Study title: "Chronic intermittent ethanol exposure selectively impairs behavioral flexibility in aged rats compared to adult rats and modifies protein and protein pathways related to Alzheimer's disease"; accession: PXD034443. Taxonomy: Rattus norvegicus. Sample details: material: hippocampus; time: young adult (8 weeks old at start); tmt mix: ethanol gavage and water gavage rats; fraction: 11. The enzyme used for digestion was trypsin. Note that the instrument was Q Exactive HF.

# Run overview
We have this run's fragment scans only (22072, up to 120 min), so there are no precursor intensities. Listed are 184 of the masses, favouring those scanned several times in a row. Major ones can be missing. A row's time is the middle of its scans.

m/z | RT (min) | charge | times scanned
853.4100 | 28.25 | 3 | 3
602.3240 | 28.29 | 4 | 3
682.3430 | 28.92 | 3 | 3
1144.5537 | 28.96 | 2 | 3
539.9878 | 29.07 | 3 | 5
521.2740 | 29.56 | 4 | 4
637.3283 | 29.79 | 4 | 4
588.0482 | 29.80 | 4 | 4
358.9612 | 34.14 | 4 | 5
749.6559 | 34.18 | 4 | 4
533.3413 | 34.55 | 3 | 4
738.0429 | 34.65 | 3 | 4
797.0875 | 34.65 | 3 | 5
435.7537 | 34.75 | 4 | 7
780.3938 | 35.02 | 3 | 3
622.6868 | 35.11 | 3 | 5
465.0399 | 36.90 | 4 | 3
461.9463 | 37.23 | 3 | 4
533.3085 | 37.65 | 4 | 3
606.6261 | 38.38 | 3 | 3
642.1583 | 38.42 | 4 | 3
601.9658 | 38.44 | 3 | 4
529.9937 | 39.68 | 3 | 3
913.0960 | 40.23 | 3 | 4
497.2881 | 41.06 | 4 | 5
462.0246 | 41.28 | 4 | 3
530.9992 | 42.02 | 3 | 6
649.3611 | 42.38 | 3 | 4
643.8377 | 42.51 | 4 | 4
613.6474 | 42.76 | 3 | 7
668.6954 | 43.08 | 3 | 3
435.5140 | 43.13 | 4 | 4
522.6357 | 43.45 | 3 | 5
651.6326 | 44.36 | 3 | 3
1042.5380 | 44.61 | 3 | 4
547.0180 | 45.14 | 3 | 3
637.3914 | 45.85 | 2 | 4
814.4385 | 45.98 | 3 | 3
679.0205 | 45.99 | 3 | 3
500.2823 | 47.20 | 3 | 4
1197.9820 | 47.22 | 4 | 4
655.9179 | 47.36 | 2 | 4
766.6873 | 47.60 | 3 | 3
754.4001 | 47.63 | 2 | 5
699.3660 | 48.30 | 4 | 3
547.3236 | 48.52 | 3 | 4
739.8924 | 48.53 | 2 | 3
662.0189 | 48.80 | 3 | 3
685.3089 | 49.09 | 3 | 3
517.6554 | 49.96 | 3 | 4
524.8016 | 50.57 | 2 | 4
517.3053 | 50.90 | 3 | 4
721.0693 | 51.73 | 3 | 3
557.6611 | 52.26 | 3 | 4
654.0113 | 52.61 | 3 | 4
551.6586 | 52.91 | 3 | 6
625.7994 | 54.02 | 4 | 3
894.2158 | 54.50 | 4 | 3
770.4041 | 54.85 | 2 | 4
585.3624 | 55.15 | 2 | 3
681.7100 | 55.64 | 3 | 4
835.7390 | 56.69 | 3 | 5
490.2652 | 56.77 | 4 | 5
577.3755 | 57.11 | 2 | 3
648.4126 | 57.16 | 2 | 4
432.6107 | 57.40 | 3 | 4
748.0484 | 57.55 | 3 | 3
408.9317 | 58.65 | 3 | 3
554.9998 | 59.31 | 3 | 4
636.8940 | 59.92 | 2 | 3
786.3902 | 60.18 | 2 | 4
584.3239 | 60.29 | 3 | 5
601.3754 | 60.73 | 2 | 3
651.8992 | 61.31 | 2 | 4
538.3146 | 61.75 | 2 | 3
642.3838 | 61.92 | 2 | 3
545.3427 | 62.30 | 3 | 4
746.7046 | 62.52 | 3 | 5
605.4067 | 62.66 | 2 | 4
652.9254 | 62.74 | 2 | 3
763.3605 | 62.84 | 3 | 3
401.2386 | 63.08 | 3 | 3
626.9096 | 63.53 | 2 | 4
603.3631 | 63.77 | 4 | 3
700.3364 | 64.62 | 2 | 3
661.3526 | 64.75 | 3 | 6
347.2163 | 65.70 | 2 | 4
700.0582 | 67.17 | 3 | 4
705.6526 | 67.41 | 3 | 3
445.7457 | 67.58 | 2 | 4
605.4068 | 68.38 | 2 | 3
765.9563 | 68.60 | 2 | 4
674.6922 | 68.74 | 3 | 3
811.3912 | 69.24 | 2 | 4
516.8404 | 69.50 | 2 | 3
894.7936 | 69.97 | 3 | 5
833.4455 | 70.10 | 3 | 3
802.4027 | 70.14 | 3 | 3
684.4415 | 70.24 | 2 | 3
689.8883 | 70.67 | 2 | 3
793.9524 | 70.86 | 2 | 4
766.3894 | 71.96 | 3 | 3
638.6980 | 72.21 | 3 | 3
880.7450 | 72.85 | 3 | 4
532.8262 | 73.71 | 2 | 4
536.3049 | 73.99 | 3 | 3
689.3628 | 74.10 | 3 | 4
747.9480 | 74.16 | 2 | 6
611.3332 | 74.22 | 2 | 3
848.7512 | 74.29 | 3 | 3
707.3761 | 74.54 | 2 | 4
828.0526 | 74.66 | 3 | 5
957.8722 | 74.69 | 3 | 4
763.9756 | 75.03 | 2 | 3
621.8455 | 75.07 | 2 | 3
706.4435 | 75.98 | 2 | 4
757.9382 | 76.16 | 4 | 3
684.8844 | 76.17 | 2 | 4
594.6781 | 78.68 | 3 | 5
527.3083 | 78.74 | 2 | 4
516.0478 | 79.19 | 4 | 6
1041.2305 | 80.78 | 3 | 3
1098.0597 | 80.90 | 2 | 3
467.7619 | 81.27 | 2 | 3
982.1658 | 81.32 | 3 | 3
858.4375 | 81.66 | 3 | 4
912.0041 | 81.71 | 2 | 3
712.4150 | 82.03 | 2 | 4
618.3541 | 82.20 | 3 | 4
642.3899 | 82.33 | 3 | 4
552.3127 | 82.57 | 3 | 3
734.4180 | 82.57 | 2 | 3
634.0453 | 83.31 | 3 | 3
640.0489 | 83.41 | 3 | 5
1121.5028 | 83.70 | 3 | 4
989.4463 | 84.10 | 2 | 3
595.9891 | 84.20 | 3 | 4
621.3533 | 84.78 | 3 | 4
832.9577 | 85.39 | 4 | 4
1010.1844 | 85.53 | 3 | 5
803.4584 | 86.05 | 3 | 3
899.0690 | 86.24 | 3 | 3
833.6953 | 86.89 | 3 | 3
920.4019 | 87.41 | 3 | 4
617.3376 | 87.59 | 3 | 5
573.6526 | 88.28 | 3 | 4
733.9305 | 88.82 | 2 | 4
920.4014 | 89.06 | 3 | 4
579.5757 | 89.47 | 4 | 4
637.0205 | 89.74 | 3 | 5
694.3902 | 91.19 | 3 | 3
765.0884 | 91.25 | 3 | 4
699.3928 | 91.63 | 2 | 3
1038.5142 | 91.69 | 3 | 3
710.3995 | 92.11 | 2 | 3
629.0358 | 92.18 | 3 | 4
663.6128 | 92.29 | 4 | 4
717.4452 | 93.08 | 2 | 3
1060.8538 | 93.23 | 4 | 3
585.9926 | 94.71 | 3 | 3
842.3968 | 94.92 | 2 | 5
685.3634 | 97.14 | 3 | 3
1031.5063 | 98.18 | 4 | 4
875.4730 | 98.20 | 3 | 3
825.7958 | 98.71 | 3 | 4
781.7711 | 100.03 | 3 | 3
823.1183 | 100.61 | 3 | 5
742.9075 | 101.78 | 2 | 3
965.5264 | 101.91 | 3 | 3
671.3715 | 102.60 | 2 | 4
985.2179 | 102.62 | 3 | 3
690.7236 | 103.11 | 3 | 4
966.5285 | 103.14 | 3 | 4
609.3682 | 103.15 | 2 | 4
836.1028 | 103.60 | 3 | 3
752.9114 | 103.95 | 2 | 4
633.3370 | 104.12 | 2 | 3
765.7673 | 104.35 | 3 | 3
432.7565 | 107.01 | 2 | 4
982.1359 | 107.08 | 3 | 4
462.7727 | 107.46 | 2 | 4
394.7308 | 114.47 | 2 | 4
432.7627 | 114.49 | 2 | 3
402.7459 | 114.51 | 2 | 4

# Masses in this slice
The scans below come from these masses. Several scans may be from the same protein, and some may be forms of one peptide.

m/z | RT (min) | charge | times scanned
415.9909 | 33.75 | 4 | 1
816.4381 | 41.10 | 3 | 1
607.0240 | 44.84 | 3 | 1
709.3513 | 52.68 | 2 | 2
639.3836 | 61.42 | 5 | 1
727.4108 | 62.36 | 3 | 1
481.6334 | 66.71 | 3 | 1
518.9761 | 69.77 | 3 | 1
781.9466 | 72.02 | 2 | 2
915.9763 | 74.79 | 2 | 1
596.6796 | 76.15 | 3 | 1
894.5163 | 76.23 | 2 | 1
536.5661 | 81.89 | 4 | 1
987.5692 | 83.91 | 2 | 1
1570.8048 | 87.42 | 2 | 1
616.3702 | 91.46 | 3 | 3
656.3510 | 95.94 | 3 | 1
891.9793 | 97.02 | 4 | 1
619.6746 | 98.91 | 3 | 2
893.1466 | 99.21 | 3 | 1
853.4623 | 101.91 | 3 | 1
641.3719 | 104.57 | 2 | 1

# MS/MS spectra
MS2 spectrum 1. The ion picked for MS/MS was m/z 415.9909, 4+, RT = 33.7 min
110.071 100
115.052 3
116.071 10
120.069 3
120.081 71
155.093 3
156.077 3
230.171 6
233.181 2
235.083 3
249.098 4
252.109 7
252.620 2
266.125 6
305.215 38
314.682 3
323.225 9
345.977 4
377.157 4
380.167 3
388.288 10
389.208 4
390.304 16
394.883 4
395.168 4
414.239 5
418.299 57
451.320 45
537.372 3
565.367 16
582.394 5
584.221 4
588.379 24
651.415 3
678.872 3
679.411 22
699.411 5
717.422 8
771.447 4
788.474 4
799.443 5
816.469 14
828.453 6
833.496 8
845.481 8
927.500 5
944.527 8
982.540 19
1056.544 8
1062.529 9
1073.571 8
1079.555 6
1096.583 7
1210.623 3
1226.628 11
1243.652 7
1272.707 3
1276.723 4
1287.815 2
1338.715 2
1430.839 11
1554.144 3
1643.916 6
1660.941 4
Annotated peaks:
451.32: y(1)+ +K(tmtpro)
588.38: y(2)+ +H
717.42: y(3)+ +E
845.48: y(4)+ +Q
982.54: y(5)+ +H
1096.58: y(6)+ +N
1243.65: y(7)+ +F
418.30: b(1)+ +(tmtpro)-L
565.37: b(2)+ +F
679.41: b(3)+ +N
816.47: b(4)+ +H
944.53: b(5)+ +Q
1073.57: b(6)+ +E
1210.62: b(7)+ +H
699.41: y(3)-H2O+
828.45: y(4)-NH3+
414.24: y(4)-H2O++
1079.56: y(6)-NH3+
1226.63: y(7)-NH3+
799.44: b(4)-NH3+
927.50: b(5)-NH3+
1056.54: b(6)-NH3+
390.30: a(1)+
537.37: a(2)+
651.42: a(3)+
788.47: a(4)+
1660.94: p+
252.11: internal-NH
266.13: internal-HQ
377.16: internal-HQE-H2O
380.17: internal-NHQ
395.17: internal-HQE
110.07: immonium H
120.08: immonium F
305.22: cleaved tag
Call: (tmtpro)-LFNHQEHK(tmtpro) (99%)
Protein: ADP-ribosylation factor-like protein 5A (Arl5a, P51646)

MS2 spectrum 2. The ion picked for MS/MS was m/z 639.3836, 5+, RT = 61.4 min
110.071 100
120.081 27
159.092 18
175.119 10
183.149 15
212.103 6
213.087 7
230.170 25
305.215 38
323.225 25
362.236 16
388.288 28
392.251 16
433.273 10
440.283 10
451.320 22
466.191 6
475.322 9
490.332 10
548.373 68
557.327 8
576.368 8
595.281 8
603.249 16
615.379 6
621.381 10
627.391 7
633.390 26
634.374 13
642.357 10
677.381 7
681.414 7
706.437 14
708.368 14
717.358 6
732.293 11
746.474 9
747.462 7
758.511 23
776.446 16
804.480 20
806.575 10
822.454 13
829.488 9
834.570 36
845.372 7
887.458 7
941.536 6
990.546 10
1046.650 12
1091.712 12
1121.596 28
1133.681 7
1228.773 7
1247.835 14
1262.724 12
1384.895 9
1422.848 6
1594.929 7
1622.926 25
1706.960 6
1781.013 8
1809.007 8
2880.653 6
Annotated peaks:
451.32: y(1)+ +K(tmtpro)
548.37: y(2)+ +P
758.51: y(4)+ +PL
1247.84: y(6)+ +GK(tmtpro)
1384.90: y(7)+ +H
362.24: b(1)+ +(tmtpro)-G
475.32: b(2)+ +I
576.37: b(3)+ +T
633.39: b(4)+ +G
746.47: b(5)+ +I
990.55: b(7)+ +ED
1422.85: b(8)+ +K(tmtpro)
776.45: b(9)++ +E
1622.93: b(10)+ +A
1809.01: b(11)+ +W
615.38: b(4)-H2O+
1594.93: a(10)+
1781.01: a(11)+
490.33: internal-GK(tmtpro)
627.39: internal-HGK(tmtpro)
677.38: internal-EDK(tmtpro)
110.07: immonium H
159.09: immonium W
305.22: cleaved tag
Call: (tmtpro)-GITGIEDK(tmtpro)EAWHGK(tmtpro)PLPK(tmtpro) (99%)
Protein: Transketolase (Tkt, P50137)

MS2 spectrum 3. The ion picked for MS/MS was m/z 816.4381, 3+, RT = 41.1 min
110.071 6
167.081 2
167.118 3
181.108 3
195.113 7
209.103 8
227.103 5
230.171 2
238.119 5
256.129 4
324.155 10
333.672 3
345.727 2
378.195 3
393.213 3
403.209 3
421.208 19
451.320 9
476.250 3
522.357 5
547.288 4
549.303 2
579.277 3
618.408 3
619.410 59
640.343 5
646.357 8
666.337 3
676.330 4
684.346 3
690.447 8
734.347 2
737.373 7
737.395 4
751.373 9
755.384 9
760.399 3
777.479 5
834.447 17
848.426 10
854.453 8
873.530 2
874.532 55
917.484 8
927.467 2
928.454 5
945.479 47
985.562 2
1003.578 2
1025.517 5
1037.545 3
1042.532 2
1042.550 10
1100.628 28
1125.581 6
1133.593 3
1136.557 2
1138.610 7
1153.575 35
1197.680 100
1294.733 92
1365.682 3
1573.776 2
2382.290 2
Annotated peaks:
451.32: y(1)+ +K(tmtpro)
522.36: y(2)+ +A
619.41: y(3)+ +P
690.45: y(4)+ +A
345.73: y(4)++
777.48: y(5)+ +S
874.53: y(6)+ +P
1003.58: y(7)+ +E
1100.63: y(8)+ +P
1197.68: y(9)+ +P
1294.73: y(10)+ +P
209.10: b(2)+ +HA
403.21: b(4)+ +PP
684.35: b(7)+ +PPS
755.38: b(8)+ +A
378.20: b(8)++
854.45: b(9)+ +V
1025.52: b(11)+ +NG
1153.58: b(12)+ +Q
1573.78: b(16)+
985.56: y(7)-H2O+
917.48: y(16)-NH3++
666.34: b(7)-H2O+
333.67: b(7)-H2O++
737.37: b(8)-H2O+
1136.56: b(12)-NH3+
181.11: a(2)+
1125.58: a(12)+
167.12: internal-PP-CO
195.11: internal-PP
227.10: internal-PE
238.12: internal-PSA-H2O
256.13: internal-PSA
324.16: internal-PPE
421.21: internal-PPPE
476.25: internal-PPPPS
547.29: internal-PPPPSA
549.30: internal-PPPSAV
579.28: internal-PPEPSA
110.07: immonium H
Call: HAPPPPSAVNGQPPPEPSAPAK(tmtpro) (99%)
Protein: La ribonucleoprotein 1, translational regulator (Larp1, A0A8I6GJC3)

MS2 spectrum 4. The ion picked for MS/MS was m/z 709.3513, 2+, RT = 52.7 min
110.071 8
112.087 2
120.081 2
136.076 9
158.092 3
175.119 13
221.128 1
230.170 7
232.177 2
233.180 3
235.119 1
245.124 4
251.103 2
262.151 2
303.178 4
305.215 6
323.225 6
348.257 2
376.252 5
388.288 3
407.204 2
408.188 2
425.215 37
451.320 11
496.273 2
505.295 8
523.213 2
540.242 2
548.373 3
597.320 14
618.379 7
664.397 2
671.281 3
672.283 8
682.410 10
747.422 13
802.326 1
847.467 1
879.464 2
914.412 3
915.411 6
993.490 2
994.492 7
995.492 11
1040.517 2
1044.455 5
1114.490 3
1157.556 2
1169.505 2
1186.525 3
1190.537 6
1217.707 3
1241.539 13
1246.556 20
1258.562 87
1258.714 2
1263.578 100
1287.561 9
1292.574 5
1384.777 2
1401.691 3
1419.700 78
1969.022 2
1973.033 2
Annotated peaks:
175.12: y(1)+ +R
262.15: y(2)+ +S
425.22: y(3)+ +Y
540.24: y(4)+ +D
671.28: y(5)+ +M
376.25: b(1)+ +(tmtpro)-A
505.30: b(2)+ +E
618.38: b(3)+ +I
747.42: b(4)+ +E
993.49: b(6)+ +MD
158.09: y(1)-NH3+
245.12: y(2)-NH3+
407.20: y(3)-H2O+
408.19: y(3)-NH3+
523.21: y(4)-NH3+
348.26: a(1)+
112.09: immonium R-NH3
136.08: immonium Y
305.22: cleaved tag
Call: (tmtpro)-AEIEMDYSR (99%)
Protein: SLIT-ROBO Rho GTPase-activating protein 2 (Srgap2, D4A208)

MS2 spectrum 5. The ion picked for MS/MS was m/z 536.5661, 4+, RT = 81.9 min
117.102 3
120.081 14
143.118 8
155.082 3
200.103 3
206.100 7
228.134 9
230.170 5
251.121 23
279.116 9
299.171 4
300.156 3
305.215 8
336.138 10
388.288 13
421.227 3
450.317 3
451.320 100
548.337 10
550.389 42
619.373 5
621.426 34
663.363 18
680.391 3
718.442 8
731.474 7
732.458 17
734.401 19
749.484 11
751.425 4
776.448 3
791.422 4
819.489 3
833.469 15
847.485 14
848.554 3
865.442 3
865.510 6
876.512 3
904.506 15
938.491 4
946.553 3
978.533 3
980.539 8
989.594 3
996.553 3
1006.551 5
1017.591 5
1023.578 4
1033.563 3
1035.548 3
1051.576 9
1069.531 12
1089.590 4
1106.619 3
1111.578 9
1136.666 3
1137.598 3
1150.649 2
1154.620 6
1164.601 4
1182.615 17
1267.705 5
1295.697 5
Annotated peaks:
451.32: y(1)+ +K(tmtpro)
550.39: y(2)+ +V
621.43: y(3)+ +A
749.48: y(4)+ +Q
848.55: y(5)+ +V
279.12: b(2)+ +MF
336.14: b(3)+ +G
996.55: b(6)+ +IDK(tmtpro)
1111.58: b(7)+ +D
1182.62: b(8)+ +A
1295.70: b(9)+ +I
731.47: y(4)-H2O+
732.46: y(4)-NH3+
978.53: b(6)-H2O+
1164.60: b(8)-H2O+
251.12: a(2)+
1154.62: a(8)+
1267.71: a(9)+
200.10: internal-QA
228.13: internal-VQ
299.17: internal-VQA
300.16: internal-DAI
548.34: internal-DK(tmtpro)
619.37: internal-K(tmtpro)DA
663.36: internal-DK(tmtpro)D
718.44: internal-GIDK(tmtpro)
734.40: internal-DK(tmtpro)DA
776.45: internal-IDK(tmtpro)D
120.08: immonium F
305.22: cleaved tag
Call: MFGIDK(tmtpro)DAIVQAVK(tmtpro) (99%)
Protein: Transketolase (Tkt, P50137)

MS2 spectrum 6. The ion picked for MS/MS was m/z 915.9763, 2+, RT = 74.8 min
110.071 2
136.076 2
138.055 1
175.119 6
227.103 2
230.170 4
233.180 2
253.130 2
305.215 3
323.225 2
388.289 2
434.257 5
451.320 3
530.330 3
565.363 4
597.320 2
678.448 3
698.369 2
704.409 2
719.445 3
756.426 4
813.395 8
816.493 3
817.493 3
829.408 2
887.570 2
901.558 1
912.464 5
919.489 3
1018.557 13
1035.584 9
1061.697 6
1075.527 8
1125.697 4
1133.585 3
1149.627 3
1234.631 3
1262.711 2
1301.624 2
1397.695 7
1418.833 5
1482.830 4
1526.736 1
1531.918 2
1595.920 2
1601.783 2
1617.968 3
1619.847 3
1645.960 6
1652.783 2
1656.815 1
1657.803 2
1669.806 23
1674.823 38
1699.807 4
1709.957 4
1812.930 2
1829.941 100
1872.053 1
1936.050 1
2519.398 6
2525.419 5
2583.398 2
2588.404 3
Annotated peaks:
175.12: y(1)+ +R
530.33: y(4)+ +IIE
756.43: y(6)+ +PE
919.49: y(7)+ +Y
1018.56: y(8)+ +V
1133.59: y(9)+ +D
1234.63: y(10)+ +T
1397.70: y(11)+ +Y
434.26: b(1)+ +(tmtpro)-E
597.32: b(2)+ +Y
698.37: b(3)+ +T
813.40: b(4)+ +D
912.46: b(5)+ +V
1075.53: b(6)+ +Y
1301.62: b(8)+ +PE
136.08: immonium Y
305.22: cleaved tag
Call: (tmtpro)-EYTDVYPEIIER (99%)
Protein: Melanoma-associated antigen D1 (Maged1, Q9ES73)

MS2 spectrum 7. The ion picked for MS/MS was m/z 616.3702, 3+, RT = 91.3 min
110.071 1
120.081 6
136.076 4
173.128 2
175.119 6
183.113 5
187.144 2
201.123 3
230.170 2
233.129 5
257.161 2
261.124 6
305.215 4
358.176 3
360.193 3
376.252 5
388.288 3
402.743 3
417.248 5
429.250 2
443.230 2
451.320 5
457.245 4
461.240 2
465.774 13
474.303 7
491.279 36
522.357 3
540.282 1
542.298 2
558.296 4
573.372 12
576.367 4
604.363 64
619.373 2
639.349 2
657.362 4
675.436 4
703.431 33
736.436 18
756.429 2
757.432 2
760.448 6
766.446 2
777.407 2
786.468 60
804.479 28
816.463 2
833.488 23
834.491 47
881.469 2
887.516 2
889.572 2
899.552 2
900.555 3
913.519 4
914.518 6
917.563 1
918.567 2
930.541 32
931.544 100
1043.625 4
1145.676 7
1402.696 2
Annotated peaks:
175.12: y(1)+ +R
474.30: y(4)+ +TVV
573.37: y(5)+ +V
736.44: y(6)+ +Y
833.49: y(7)+ +P
417.25: y(7)++
930.54: y(8)+ +P
465.77: y(8)++
1043.63: y(9)+ +L
376.25: b(1)+ +(tmtpro)-A
491.28: b(2)+ +D
604.36: b(3)+ +L
703.43: b(4)+ +V
804.48: b(5)+ +T
917.56: b(6)+ +L
257.16: y(2)-NH3+
816.46: y(7)-NH3+
913.52: y(8)-NH3+
786.47: b(5)-H2O+
899.55: b(6)-H2O+
576.37: a(3)+
675.44: a(4)+
889.57: a(6)+
173.13: internal-VT-CO
183.11: internal-VT-H2O
201.12: internal-VT
233.13: internal-PY-CO
261.12: internal-PY
358.18: internal-PPY
360.19: internal-PYV
457.25: internal-PPYV
461.24: internal-PYVT
558.30: internal-PPYVT
657.36: internal-PPYVTV
136.08: immonium Y
305.22: cleaved tag
Call: (tmtpro)-ADLVTLPPYVTVVR (99%)
Protein: Leucine rich repeat containing 47 (Lrrc47, F1LT49)

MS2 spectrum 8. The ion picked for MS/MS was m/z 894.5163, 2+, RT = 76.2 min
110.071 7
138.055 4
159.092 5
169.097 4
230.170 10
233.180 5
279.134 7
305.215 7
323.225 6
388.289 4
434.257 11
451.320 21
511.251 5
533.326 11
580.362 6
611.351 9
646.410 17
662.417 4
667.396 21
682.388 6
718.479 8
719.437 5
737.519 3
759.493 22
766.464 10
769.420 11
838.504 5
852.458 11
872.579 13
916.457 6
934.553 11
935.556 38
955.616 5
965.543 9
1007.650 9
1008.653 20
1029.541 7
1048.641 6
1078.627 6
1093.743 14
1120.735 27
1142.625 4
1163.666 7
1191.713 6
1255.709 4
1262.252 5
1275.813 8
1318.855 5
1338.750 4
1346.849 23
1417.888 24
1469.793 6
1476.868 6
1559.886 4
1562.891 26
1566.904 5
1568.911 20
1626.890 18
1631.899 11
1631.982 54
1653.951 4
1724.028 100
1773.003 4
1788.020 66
Annotated peaks:
451.32: y(1)+ +K(tmtpro)
611.35: y(2)+ +C(cam)
682.39: y(3)+ +A
769.42: y(4)+ +S
916.46: y(5)+ +M(ox)
1029.54: y(6)+ +L
1142.63: y(7)+ +L
1255.71: y(8)+ +L
434.26: b(1)+ +(tmtpro)-E
533.33: b(2)+ +V
646.41: b(3)+ +L
759.49: b(4)+ +L
872.58: b(5)+ +L
852.46: y(5)-CH4SO+
965.54: y(6)-CH4SO+
1078.63: y(7)-CH4SO+
1191.71: y(8)-CH4SO+
955.62: b(6)-CH4SO+
1788.02: p+
305.22: cleaved tag
Call: (tmtpro)-EVLLLM(ox)SAC(cam)K(tmtpro) (99%)
Protein: Synaptoporin (Synpr, A0A8I5ZK40)
Probable co-eluting peptide: (tmtpro)-K(tmtpro)GVNLPGAAVDLPAVSEK(tmtpro), 3+, precursor 893.21. Ions: y(2)+ 580.36, y(3)+ 667.40, y(4)+ 766.46, y(6)+ 934.55, b(4)+ 1007.65, b(5)+ 1120.74

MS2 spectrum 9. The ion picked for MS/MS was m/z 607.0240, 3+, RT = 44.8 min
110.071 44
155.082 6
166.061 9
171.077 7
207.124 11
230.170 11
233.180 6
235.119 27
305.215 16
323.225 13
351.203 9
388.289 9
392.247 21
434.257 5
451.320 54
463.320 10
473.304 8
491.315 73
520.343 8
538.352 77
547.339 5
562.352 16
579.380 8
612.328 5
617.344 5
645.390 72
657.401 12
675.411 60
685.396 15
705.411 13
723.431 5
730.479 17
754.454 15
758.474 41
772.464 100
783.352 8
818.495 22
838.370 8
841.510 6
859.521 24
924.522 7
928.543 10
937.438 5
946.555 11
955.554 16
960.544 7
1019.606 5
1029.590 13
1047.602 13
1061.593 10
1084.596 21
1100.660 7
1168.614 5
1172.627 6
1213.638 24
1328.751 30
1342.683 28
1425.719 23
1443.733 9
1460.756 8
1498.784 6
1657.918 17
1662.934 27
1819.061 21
Annotated peaks:
451.32: y(1)+ +K(tmtpro)
538.35: y(2)+ +S
675.41: y(3)+ +H
772.46: y(4)+ +P
960.54: y(6)+ +ST
1061.59: y(7)+ +T
1328.75: y(10)+ +PGI
392.25: b(1)+ +(tmtpro)-S
491.32: b(2)+ +V
645.39: b(4)+ +PG
758.47: b(5)+ +I
859.52: b(6)+ +T
946.56: b(7)+ +S
1047.60: b(8)+ +T
520.34: y(2)-H2O+
657.40: y(3)-H2O+
754.45: y(4)-H2O+
705.41: y(11)-H2O++
473.30: b(2)-H2O+
841.51: b(6)-H2O+
928.54: b(7)-H2O+
1029.59: b(8)-H2O+
463.32: a(2)+
730.48: a(5)+
1019.61: a(8)+
1819.06: p+
155.08: internal-PG
207.12: internal-PH-CO
235.12: internal-PH
110.07: immonium H
305.22: cleaved tag
Call: (tmtpro)-SVPGITSTPHSK(tmtpro) (99%)
Protein: Paralemmin A kinase anchor protein (Pakap, A0A8I6A5A3)

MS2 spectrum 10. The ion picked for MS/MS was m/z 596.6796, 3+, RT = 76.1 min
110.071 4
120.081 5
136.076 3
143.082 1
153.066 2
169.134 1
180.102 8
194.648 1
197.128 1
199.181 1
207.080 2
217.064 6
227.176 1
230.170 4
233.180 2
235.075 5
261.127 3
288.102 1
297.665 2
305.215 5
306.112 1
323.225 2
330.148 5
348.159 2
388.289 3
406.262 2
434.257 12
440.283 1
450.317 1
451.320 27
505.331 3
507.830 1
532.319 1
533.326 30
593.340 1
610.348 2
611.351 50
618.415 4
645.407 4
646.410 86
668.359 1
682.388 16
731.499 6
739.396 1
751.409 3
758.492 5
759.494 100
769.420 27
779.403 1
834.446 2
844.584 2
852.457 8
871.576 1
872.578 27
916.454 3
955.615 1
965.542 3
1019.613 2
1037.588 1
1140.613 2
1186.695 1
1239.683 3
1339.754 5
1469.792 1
Same neutral mass as scan 8, at another charge and at about the same time. Recurring here: that scan's b(3)+, b(4)+, b(5)+, y(1)+, y(2)+, y(3)+, y(4)+ and y(5)+.
Annotated peaks:
451.32: y(1)+ +K(tmtpro)
611.35: y(2)+ +C(cam)
682.39: y(3)+ +A
769.42: y(4)+ +S
916.45: y(5)+ +M(ox)
434.26: b(1)+ +(tmtpro)-E
533.33: b(2)+ +V
646.41: b(3)+ +L
759.49: b(4)+ +L
872.58: b(5)+ +L
1019.61: b(6)+ +M(ox)
593.34: y(2)-H2O+
297.67: y(2)-NH3++
751.41: y(4)-H2O+
852.46: y(5)-CH4SO+
965.54: y(6)-CH4SO+
955.62: b(6)-CH4SO+
406.26: a(1)+
505.33: a(2)+
618.42: a(3)+
731.50: a(4)+
844.58: a(5)+
199.18: internal-LL-CO
207.08: internal-M(ox)S-CO
217.06: internal-M(ox)S-H2O
227.18: internal-LL
235.08: internal-M(ox)S
261.13: internal-LM(ox)
288.10: internal-M(ox)SA-H2O
306.11: internal-M(ox)SA
330.15: internal-LM(ox)S-H2O
348.16: internal-LM(ox)S
305.22: cleaved tag
Call: (tmtpro)-EVLLLM(ox)SAC(cam)K(tmtpro) (99%)
Protein: Synaptoporin (Synpr, A0A8I5ZK40)

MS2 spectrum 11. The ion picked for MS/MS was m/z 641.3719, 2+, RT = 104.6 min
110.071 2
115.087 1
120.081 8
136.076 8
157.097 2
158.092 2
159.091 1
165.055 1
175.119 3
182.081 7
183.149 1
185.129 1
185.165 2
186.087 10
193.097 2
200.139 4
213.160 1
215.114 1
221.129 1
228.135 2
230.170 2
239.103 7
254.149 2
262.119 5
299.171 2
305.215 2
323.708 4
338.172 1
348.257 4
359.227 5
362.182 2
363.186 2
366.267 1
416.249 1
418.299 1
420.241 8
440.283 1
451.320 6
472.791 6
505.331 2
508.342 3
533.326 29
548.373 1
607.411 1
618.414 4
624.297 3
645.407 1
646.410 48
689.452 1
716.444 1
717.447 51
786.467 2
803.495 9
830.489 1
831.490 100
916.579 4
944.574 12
Annotated peaks:
182.08: y(1)+ +Y
239.10: y(2)+ +G
338.17: y(3)+ +V
420.24: b(1)+ +(tmtpro)-D
533.33: b(2)+ +L
646.41: b(3)+ +L
717.45: b(4)+ +A
831.49: b(5)+ +N
944.57: b(6)+ +L
505.33: a(2)+
618.41: a(3)+
689.45: a(4)+
803.50: a(5)+
916.58: a(6)+
157.10: internal-VG
158.09: internal-AN-CO
185.13: internal-LA
185.17: internal-LV-CO
186.09: internal-AN
200.14: internal-NL-CO
213.16: internal-LV
228.14: internal-NL
299.17: internal-LAN
136.08: immonium Y
305.22: cleaved tag
Call: (tmtpro)-DLLANLVGY (99%)
Protein: Mitochondrial intermediate peptidase (Mipep, A0ABK0LY70)

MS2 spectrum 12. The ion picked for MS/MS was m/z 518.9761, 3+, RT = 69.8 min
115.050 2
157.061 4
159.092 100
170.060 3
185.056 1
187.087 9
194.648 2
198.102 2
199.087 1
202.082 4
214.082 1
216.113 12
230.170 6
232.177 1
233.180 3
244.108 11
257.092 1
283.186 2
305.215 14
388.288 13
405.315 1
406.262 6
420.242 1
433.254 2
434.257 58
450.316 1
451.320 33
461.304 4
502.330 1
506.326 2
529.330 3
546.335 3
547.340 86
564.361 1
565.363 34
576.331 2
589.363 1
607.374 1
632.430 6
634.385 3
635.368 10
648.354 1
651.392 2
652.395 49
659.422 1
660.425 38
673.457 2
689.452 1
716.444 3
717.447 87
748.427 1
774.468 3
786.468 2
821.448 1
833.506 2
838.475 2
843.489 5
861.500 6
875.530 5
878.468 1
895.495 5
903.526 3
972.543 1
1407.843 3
Annotated peaks:
451.32: y(1)+ +K(tmtpro)
565.36: y(2)+ +N
283.19: y(2)++
652.40: y(3)+ +S
838.48: y(4)+ +W
895.50: y(5)+ +G
434.26: b(1)+ +(tmtpro)-E
547.34: b(2)+ +I
660.43: b(3)+ +I
717.45: b(4)+ +G
903.53: b(5)+ +W
634.39: y(3)-H2O+
635.37: y(3)-NH3+
821.45: y(4)-NH3+
878.47: y(5)-NH3+
529.33: b(2)-H2O+
972.54: b(6)-H2O+
406.26: a(1)+
632.43: a(3)+
689.45: a(4)+
875.53: a(5)+
202.08: internal-SN
216.11: internal-GW-CO
244.11: internal-GW
159.09: immonium W
305.22: cleaved tag
Call: (tmtpro)-EIIGWSNK(tmtpro) (99%)
Protein: Glutamate decarboxylase 1 (Gad1, P18088)

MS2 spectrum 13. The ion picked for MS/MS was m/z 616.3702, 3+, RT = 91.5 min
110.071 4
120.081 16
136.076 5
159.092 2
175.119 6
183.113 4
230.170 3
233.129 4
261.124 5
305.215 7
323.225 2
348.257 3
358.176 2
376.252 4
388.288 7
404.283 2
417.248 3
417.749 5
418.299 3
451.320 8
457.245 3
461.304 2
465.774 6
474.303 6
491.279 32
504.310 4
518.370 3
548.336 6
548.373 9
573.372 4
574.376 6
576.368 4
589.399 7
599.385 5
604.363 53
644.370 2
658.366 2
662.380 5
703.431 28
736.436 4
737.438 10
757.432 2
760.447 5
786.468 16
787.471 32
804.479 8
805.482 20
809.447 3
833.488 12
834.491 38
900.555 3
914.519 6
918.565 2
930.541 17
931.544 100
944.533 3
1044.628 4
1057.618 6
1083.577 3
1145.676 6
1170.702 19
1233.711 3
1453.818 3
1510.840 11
Same precursor as scan 7 and at about the same time. Shared peaks include scan 7's y(1)+, y(4)+, y(5)+, y(6)+, y(7)+, y(7)++, y(8)+ and y(8)++.
Annotated peaks:
175.12: y(1)+ +R
474.30: y(4)+ +TVV
573.37: y(5)+ +V
736.44: y(6)+ +Y
833.49: y(7)+ +P
417.25: y(7)++
930.54: y(8)+ +P
465.77: y(8)++
376.25: b(1)+ +(tmtpro)-A
491.28: b(2)+ +D
604.36: b(3)+ +L
703.43: b(4)+ +V
804.48: b(5)+ +T
786.47: b(5)-H2O+
348.26: a(1)+
576.37: a(3)+
358.18: internal-PPY
457.25: internal-PPYV
136.08: immonium Y
305.22: cleaved tag
Call: (tmtpro)-ADLVTLPPYVTVVR (99%)
Protein: Leucine rich repeat containing 47 (Lrrc47, F1LT49)

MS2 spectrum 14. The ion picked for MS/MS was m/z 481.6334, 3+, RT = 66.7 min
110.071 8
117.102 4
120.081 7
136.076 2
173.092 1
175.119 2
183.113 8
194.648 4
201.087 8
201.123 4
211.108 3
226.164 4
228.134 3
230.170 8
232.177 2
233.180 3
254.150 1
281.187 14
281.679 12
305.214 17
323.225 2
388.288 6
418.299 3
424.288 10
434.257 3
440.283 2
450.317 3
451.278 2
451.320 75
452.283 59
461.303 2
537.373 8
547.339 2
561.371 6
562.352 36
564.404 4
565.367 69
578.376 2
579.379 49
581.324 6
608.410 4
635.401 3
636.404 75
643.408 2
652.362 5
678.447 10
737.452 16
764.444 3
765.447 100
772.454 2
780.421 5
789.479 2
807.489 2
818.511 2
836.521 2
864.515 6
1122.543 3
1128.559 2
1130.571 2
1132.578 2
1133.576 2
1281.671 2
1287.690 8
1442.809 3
Annotated peaks:
451.32: y(1)+ +K(tmtpro)
226.16: y(1)++
579.38: y(2)+ +Q
678.45: y(3)+ +V
807.49: y(4)+ +E
452.28: b(1)+ +(tmtpro)-F
565.37: b(2)+ +I
636.40: b(3)+ +A
765.45: b(4)+ +E
864.52: b(5)+ +V
561.37: y(2)-H2O+
562.35: y(2)-NH3+
281.68: y(2)-NH3++
789.48: y(4)-H2O+
424.29: a(1)+
537.37: a(2)+
608.41: a(3)+
737.45: a(4)+
836.52: a(5)+
173.09: internal-AE-CO
201.09: internal-AE
228.13: internal-VQ
120.08: immonium F
305.21: cleaved tag
Call: (tmtpro)-FIAEVQK(tmtpro) (99%)
Protein: Melanoma-associated antigen D1 (Maged1, Q9ES73)

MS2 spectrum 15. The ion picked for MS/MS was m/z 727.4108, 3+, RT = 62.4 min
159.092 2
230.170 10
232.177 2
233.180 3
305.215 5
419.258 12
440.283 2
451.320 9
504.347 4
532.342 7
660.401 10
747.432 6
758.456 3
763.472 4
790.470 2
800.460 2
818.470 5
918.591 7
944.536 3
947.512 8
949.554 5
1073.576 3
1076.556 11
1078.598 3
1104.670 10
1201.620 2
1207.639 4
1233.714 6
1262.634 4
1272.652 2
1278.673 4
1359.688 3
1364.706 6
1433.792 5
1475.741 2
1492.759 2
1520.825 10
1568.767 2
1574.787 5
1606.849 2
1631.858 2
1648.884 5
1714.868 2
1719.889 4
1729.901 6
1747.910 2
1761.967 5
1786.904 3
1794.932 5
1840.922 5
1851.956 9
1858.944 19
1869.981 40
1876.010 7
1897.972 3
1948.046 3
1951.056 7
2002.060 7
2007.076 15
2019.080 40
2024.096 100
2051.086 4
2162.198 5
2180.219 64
Annotated peaks: nothing assigned
Call: none found

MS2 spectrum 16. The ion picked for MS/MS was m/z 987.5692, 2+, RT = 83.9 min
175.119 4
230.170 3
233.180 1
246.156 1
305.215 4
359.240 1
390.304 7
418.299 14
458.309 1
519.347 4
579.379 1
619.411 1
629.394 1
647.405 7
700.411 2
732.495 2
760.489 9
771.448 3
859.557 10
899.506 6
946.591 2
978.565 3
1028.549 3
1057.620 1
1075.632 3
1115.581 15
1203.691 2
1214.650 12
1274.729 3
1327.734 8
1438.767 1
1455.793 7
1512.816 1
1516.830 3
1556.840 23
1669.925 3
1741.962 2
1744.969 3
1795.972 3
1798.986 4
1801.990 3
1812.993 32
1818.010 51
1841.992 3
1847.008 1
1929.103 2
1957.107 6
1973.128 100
Annotated peaks:
175.12: y(1)+ +R
246.16: y(2)+ +A
359.24: y(3)+ +L
458.31: y(4)+ +V
700.41: y(6)+ +NQ
771.45: y(7)+ +A
899.51: y(8)+ +Q
1028.55: y(9)+ +E
1115.58: y(10)+ +S
1214.65: y(11)+ +V
1327.73: y(12)+ +L
1455.79: y(13)+ +Q
1556.84: y(14)+ +T
418.30: b(1)+ +(tmtpro)-I
519.35: b(2)+ +T
647.41: b(3)+ +Q
760.49: b(4)+ +L
859.56: b(5)+ +V
946.59: b(6)+ +S
1075.63: b(7)+ +E
1203.69: b(8)+ +Q
1274.73: b(9)+ +A
1516.83: b(11)+ +NQ
1438.77: y(13)-NH3+
629.39: b(3)-H2O+
1057.62: b(7)-H2O+
390.30: a(1)+
619.41: a(3)+
732.50: a(4)+
978.57: p-H2O++
305.22: cleaved tag
Call: (tmtpro)-ITQLVSEQANQVLAR (99%)
Protein: Kinesin-like protein KIF21A (Kif21a, D3ZCG2)

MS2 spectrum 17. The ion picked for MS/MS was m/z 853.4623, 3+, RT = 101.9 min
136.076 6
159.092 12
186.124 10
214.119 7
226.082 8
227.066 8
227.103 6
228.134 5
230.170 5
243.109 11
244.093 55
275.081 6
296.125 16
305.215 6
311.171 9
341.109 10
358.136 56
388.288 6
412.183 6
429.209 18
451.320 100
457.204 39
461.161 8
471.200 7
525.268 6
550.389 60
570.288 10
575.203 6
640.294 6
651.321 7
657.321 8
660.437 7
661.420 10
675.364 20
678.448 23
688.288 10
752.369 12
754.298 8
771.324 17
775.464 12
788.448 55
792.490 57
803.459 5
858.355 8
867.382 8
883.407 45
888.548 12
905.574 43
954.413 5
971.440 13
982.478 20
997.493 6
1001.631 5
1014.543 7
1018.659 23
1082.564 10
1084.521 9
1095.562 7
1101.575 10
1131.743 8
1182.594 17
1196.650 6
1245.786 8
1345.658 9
Annotated peaks:
451.32: y(1)+ +K(tmtpro)
550.39: y(2)+ +V
678.45: y(3)+ +Q
792.49: y(4)+ +N
905.57: y(5)+ +L
1018.66: y(6)+ +L
1131.74: y(7)+ +L
1245.79: y(8)+ +N
244.09: b(2)+ +DQ
358.14: b(3)+ +N
457.20: b(4)+ +V
570.29: b(5)+ +L
657.32: b(6)+ +S
660.44: y(3)-H2O+
661.42: y(3)-NH3+
775.46: y(4)-NH3+
888.55: y(5)-NH3+
1001.63: y(6)-NH3+
226.08: b(2)-H2O+
227.07: b(2)-NH3+
341.11: b(3)-NH3+
640.29: b(6)-NH3+
429.21: a(4)+
186.12: internal-NV-CO
214.12: internal-NV
228.13: internal-NL
243.11: internal-QN
275.08: internal-NC(cam)
311.17: internal-PVN
461.16: internal-NC(cam)W
471.20: internal-PVNC(cam)
575.20: internal-NC(cam)WN
771.32: internal-PVNC(cam)WN
159.09: immonium W
305.22: cleaved tag
Call: DQNVLSPVNC(cam)WNLLLNQVK(tmtpro) (99%)
Protein: SLIT-ROBO Rho GTPase-activating protein 2 (Srgap2, D4A208)

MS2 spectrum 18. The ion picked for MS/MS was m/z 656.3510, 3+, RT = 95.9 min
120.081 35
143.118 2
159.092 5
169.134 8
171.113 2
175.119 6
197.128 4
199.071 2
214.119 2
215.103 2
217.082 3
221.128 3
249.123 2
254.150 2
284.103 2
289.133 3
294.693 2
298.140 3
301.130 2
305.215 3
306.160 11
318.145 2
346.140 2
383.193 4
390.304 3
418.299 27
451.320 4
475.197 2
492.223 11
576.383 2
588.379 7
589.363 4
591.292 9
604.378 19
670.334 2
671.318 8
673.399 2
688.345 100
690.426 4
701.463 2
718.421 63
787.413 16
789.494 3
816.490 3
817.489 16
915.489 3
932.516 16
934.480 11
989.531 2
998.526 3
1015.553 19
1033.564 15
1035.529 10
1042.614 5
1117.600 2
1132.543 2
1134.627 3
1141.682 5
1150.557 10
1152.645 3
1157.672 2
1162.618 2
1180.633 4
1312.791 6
Annotated peaks:
175.12: y(1)+ +R
306.16: y(2)+ +M
492.22: y(4)+ +GE
591.29: y(5)+ +V
688.35: y(6)+ +P
787.41: y(7)+ +V
934.48: y(8)+ +F
1035.53: y(9)+ +T
1150.56: y(10)+ +D
418.30: b(1)+ +(tmtpro)-L
604.38: b(2)+ +W
718.42: b(3)+ +N
817.49: b(4)+ +V
932.52: b(5)+ +D
1033.56: b(6)+ +T
1180.63: b(7)+ +F
289.13: y(2)-NH3+
475.20: y(4)-NH3+
670.33: y(6)-H2O+
671.32: y(6)-NH3+
1132.54: y(10)-H2O+
915.49: b(5)-NH3+
1015.55: b(6)-H2O+
1162.62: b(7)-H2O+
390.30: a(1)+
576.38: a(2)+
690.43: a(3)+
789.49: a(4)+
1152.65: a(7)+
169.13: internal-VP-CO
197.13: internal-VP
199.07: internal-DT-H2O
214.12: internal-NV
215.10: internal-VD
217.08: internal-DT
221.13: internal-TF-CO
249.12: internal-TF
254.15: internal-PVG
301.13: internal-WN
383.19: internal-PVGE
120.08: immonium F
159.09: immonium W
305.22: cleaved tag
Call: (tmtpro)-LWNVDTFVPVGEMR (99%)
Protein: Kinesin-like protein KIF21A (Kif21a, D3ZCG2)

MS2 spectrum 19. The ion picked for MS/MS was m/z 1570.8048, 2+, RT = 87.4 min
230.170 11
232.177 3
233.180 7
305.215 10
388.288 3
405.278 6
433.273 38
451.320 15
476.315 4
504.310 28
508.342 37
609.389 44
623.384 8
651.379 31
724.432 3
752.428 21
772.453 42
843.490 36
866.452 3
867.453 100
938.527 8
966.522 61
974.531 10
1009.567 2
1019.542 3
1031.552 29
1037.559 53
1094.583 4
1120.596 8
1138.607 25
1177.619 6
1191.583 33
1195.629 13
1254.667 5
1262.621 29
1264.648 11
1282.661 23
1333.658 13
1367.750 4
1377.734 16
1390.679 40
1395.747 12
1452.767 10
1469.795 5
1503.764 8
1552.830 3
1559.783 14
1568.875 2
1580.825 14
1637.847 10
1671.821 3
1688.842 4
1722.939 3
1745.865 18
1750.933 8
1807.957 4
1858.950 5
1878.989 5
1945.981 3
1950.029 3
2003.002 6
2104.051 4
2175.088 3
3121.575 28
Annotated peaks:
451.32: y(1)+ +K(tmtpro)
508.34: y(2)+ +G
609.39: y(3)+ +T
772.45: y(4)+ +Y
843.49: y(5)+ +A
974.53: y(6)+ +M
1031.55: y(7)+ +G
1191.58: y(8)+ +C(cam)
1262.62: y(9)+ +A
1333.66: y(10)+ +A
1390.68: y(11)+ +G
1503.76: y(12)+ +L
1688.84: y(14)+ +QG
1745.87: y(15)+ +G
1858.95: y(16)+ +L
1945.98: y(17)+ +S
2003.00: y(18)+ +G
2104.05: y(19)+ +T
2175.09: y(20)+ +A
433.27: b(1)+ +(tmtpro)-Q
504.31: b(2)+ +A
651.38: b(3)+ +F
752.43: b(4)+ +T
867.45: b(5)+ +D
966.52: b(6)+ +V
1037.56: b(7)+ +A
1138.61: b(8)+ +T
1195.63: b(9)+ +G
1282.66: b(10)+ +S
1395.75: b(11)+ +L
1452.77: b(12)+ +G
1580.83: b(13)+ +Q
1637.85: b(14)+ +G
1750.93: b(15)+ +L
1807.96: b(16)+ +G
1878.99: b(17)+ +A
1950.03: b(18)+ +A
1671.82: y(14)-NH3+
1019.54: b(7)-H2O+
1120.60: b(8)-H2O+
1177.62: b(9)-H2O+
1264.65: b(10)-H2O+
1377.73: b(11)-H2O+
405.28: a(1)+
476.32: a(2)+
623.38: a(3)+
724.43: a(4)+
938.53: a(6)+
1009.57: a(7)+
1254.67: a(10)+
1367.75: a(11)+
1552.83: a(13)+
1722.94: a(15)+
305.22: cleaved tag
Call: (tmtpro)-QAFTDVATGSLGQGLGAAC(cam)GMAYTGK(tmtpro) (99%)
Protein: Transketolase (Tkt, P50137)

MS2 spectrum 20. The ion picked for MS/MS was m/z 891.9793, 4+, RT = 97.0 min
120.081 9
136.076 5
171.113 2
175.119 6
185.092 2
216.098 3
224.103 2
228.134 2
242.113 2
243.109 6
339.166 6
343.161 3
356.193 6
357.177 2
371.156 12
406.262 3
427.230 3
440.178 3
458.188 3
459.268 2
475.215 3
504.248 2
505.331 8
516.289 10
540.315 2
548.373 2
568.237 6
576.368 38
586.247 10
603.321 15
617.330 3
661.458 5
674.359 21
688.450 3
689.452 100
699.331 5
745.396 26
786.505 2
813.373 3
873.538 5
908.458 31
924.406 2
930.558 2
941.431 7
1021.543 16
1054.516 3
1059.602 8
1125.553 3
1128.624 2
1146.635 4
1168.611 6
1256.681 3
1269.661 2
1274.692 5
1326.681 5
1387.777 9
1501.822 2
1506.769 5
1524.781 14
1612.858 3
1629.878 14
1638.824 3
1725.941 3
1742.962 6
Annotated peaks:
175.12: y(1)+ +R
459.27: y(4)+ +NAV
516.29: y(5)+ +G
603.32: y(6)+ +S
674.36: y(7)+ +A
745.40: y(8)+ +A
908.46: y(9)+ +Y
1021.54: y(10)+ +L
1168.61: y(11)+ +F
1269.66: y(12)+ +T
1326.68: y(13)+ +G
1524.78: y(15)+ +PT
1638.82: y(16)+ +N
406.26: b(1)+ +(tmtpro)-T
505.33: b(2)+ +V
576.37: b(3)+ +A
689.45: b(4)+ +I
786.51: b(5)+ +P
873.54: b(6)+ +S
930.56: b(7)+ +G
1059.60: b(8)+ +E
1146.64: b(9)+ +S
1274.69: b(10)+ +Q
1387.78: b(11)+ +I
1501.82: b(12)+ +N
1629.88: b(13)+ +Q
1742.96: b(14)+ +I
1506.77: y(15)-H2O+
1128.62: b(9)-H2O+
1256.68: b(10)-H2O+
1612.86: b(13)-NH3+
1725.94: b(14)-NH3+
548.37: a(3)+
661.46: a(4)+
171.11: internal-VA
185.09: internal-PS
216.10: internal-SQ
224.10: internal-PSG-H2O
228.13: internal-IN
242.11: internal-PSG
243.11: internal-NQ
356.19: internal-QIN
357.18: internal-PTGT
371.16: internal-PSGE
427.23: internal-NQIA
458.19: internal-PSGES
504.25: internal-PTGTF
586.25: internal-PSGESQ
617.33: internal-PTGTFL
120.08: immonium F
136.08: immonium Y
Call: (tmtpro)-TVAIPSGESQINQIALNPTGTFLYAASGNAVR (99%)
Protein: Kinesin-like protein KIF21A (Kif21a, D3ZCG2)

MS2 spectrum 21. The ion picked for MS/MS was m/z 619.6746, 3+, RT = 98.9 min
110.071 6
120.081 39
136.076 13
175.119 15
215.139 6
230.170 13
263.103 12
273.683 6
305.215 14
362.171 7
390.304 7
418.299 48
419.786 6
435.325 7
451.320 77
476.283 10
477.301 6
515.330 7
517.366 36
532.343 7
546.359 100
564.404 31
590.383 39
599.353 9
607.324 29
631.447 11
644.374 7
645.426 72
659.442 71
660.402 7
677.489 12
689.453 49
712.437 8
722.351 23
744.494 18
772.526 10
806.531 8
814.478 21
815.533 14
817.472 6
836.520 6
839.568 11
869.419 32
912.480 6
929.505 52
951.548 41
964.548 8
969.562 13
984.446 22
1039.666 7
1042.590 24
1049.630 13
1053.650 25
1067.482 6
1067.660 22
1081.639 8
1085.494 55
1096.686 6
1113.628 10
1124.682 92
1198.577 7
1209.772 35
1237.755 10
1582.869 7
Annotated peaks:
175.12: y(1)+ +R
476.28: y(4)+ +TLS
607.32: y(5)+ +M
722.35: y(6)+ +D
869.42: y(7)+ +F
984.45: y(8)+ +D
1085.49: y(9)+ +T
1198.58: y(10)+ +I
418.30: b(1)+ +(tmtpro)-L
546.36: b(2)+ +Q
659.44: b(3)+ +I
772.53: b(4)+ +I
1067.48: y(9)-H2O+
390.30: a(1)+
631.45: a(3)+
120.08: immonium F
305.22: cleaved tag
Call: (tmtpro)-LQIITDFDMTLSR (99%)
Protein: 5'-nucleotidase (Nt5c3a, A6K120)

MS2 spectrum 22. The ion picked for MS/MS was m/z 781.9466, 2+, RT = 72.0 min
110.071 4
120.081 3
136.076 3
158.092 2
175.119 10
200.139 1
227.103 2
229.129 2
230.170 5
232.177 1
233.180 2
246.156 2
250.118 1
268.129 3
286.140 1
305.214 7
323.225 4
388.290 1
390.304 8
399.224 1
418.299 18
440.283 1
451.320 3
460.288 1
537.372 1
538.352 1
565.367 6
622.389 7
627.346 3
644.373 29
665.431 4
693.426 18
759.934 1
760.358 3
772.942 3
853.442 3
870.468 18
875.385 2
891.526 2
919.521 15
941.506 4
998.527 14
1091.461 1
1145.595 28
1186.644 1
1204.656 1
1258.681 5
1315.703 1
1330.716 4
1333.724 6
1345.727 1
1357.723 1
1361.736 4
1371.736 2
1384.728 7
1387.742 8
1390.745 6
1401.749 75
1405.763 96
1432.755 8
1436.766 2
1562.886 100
Annotated peaks:
175.12: y(1)+ +R
246.16: y(2)+ +A
460.29: y(4)+ +TI
644.37: y(6)+ +PS
870.47: y(8)+ +PE
941.51: y(9)+ +A
998.53: y(10)+ +G
1145.60: y(11)+ +F
418.30: b(1)+ +(tmtpro)-L
565.37: b(2)+ +F
622.39: b(3)+ +G
693.43: b(4)+ +A
919.52: b(6)+ +PE
1204.66: b(9)+ +PST
158.09: y(1)-NH3+
229.13: y(2)-NH3+
627.35: y(6)-NH3+
853.44: y(8)-NH3+
1186.64: b(9)-H2O+
390.30: a(1)+
537.37: a(2)+
665.43: a(4)+
891.53: a(6)+
772.94: p-H2O++
1562.89: p+
268.13: internal-PST-H2O
286.14: internal-PST
399.22: internal-PSTI
120.08: immonium F
305.21: cleaved tag
Call: (tmtpro)-LFGAPEPSTIAR (99%)
Protein: La ribonucleoprotein 1, translational regulator (Larp1, A0A8I6GJC3)

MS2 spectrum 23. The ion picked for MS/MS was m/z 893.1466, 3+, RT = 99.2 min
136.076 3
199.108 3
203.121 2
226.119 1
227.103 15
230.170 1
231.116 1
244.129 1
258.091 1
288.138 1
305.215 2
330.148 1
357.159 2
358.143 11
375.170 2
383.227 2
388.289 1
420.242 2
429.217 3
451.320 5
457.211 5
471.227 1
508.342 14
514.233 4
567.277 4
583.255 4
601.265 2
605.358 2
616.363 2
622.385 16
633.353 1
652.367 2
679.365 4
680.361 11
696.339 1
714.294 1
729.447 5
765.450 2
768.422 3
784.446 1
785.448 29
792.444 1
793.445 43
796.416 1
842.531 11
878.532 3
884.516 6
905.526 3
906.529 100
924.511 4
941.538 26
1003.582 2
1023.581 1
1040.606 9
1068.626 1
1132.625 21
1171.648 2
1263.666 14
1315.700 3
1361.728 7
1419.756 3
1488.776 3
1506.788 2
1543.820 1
Annotated peaks:
451.32: y(1)+ +K(tmtpro)
508.34: y(2)+ +G
622.39: y(3)+ +N
785.45: y(4)+ +Y
884.52: y(5)+ +V
941.54: y(6)+ +G
1040.61: y(7)+ +V
1171.65: y(8)+ +M
1315.70: y(10)+ +GS
420.24: b(1)+ +(tmtpro)-D
567.28: b(2)+ +M(ox)
680.36: b(3)+ +I
793.45: b(4)+ +I
906.53: b(5)+ +L
1003.58: b(6)+ +P
1132.63: b(7)+ +E
1263.67: b(8)+ +M
1419.76: b(10)+ +VG
1506.79: b(11)+ +S
605.36: y(3)-NH3+
768.42: y(4)-NH3+
924.51: y(6)-NH3+
1023.58: y(7)-NH3+
616.36: b(3)-CH4SO+
729.45: b(4)-CH4SO+
842.53: b(5)-CH4SO+
1068.63: b(7)-CH4SO+
1488.78: b(11)-H2O+
652.37: a(3)+
765.45: a(4)+
878.53: a(5)+
199.11: internal-PE-CO
203.12: internal-MV-CO
226.12: internal-VGS-H2O
227.10: internal-PE
231.12: internal-MV
244.13: internal-VGS
288.14: internal-MVG
358.14: internal-PEM
375.17: internal-MVGS
457.21: internal-PEMV
471.23: internal-LPEM
514.23: internal-PEMVG
601.27: internal-PEMVGS
136.08: immonium Y
305.22: cleaved tag
Call: (tmtpro)-DM(ox)IILPEMVGSMVGVYNGK(tmtpro) (99%)
Protein: Small ribosomal subunit protein uS19 (Rps15, P62845)

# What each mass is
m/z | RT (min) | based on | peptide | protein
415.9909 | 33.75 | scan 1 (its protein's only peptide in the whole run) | (tmtpro)-LFNHQEHK(tmtpro) | Arl5a (rests on one peptide)
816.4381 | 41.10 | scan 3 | HAPPPPSAVNGQPPPEPSAPAK(tmtpro) | Larp1
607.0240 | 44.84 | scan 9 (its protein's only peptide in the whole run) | (tmtpro)-SVPGITSTPHSK(tmtpro) | Pakap (rests on one peptide)
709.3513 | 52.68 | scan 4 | (tmtpro)-AEIEMDYSR | Srgap2
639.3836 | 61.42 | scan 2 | (tmtpro)-GITGIEDK(tmtpro)EAWHGK(tmtpro)PLPK(tmtpro) | Tkt
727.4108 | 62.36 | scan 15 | unknown | -
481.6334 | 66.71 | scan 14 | (tmtpro)-FIAEVQK(tmtpro) | Maged1
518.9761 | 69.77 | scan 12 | (tmtpro)-EIIGWSNK(tmtpro) | Gad1
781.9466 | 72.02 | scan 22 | (tmtpro)-LFGAPEPSTIAR | Larp1
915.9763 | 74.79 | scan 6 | (tmtpro)-EYTDVYPEIIER | Maged1
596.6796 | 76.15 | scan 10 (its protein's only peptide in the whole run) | (tmtpro)-EVLLLM(ox)SAC(cam)K(tmtpro) | Synpr (rests on one peptide)
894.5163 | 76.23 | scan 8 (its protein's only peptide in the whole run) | (tmtpro)-EVLLLM(ox)SAC(cam)K(tmtpro) | Synpr (rests on one peptide)
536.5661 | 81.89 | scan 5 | MFGIDK(tmtpro)DAIVQAVK(tmtpro) | Tkt
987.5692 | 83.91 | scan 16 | (tmtpro)-ITQLVSEQANQVLAR | Kif21a
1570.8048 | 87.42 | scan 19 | (tmtpro)-QAFTDVATGSLGQGLGAAC(cam)GMAYTGK(tmtpro) | Tkt
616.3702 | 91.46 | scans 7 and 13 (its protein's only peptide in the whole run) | (tmtpro)-ADLVTLPPYVTVVR | Lrrc47 (rests on one peptide)
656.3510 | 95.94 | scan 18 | (tmtpro)-LWNVDTFVPVGEMR | Kif21a
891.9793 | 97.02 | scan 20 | (tmtpro)-TVAIPSGESQINQIALNPTGTFLYAASGNAVR | Kif21a
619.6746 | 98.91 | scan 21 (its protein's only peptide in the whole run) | (tmtpro)-LQIITDFDMTLSR | Nt5c3a (rests on one peptide)
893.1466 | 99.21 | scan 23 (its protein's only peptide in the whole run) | (tmtpro)-DM(ox)IILPEMVGSMVGVYNGK(tmtpro) | Rps15 (rests on one peptide)
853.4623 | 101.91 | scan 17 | DQNVLSPVNC(cam)WNLLLNQVK(tmtpro) | Srgap2
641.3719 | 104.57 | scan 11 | (tmtpro)-DLLANLVGY | Mipep

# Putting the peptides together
- Scans 2, 5 and 19: 3 peptides of Transketolase (Tkt, P50137). These scans cover residues 115-140, 247-264 and 604-617 of its 623 residues.
- Scans 3 and 22: 2 peptides of La ribonucleoprotein 1, translational regulator (Larp1, A0A8I6GJC3). These scans cover residues 236-257 and 863-874 of its 1204 residues.
- Scans 4 and 17: 2 peptides of SLIT-ROBO Rho GTPase-activating protein 2 (Srgap2, D4A208). These scans cover residues 57-65 and 89-107 of its 1071 residues.
- Scans 6 and 14: 2 peptides of Melanoma-associated antigen D1 (Maged1, Q9ES73). These scans cover residues 501-512 and 647-653 of its 775 residues.
- Scans 16, 18 and 20: 3 peptides of Kinesin-like protein KIF21A (Kif21a, D3ZCG2). These scans cover residues 453-467, 1442-1473 and 1608-1621 of its 1672 residues.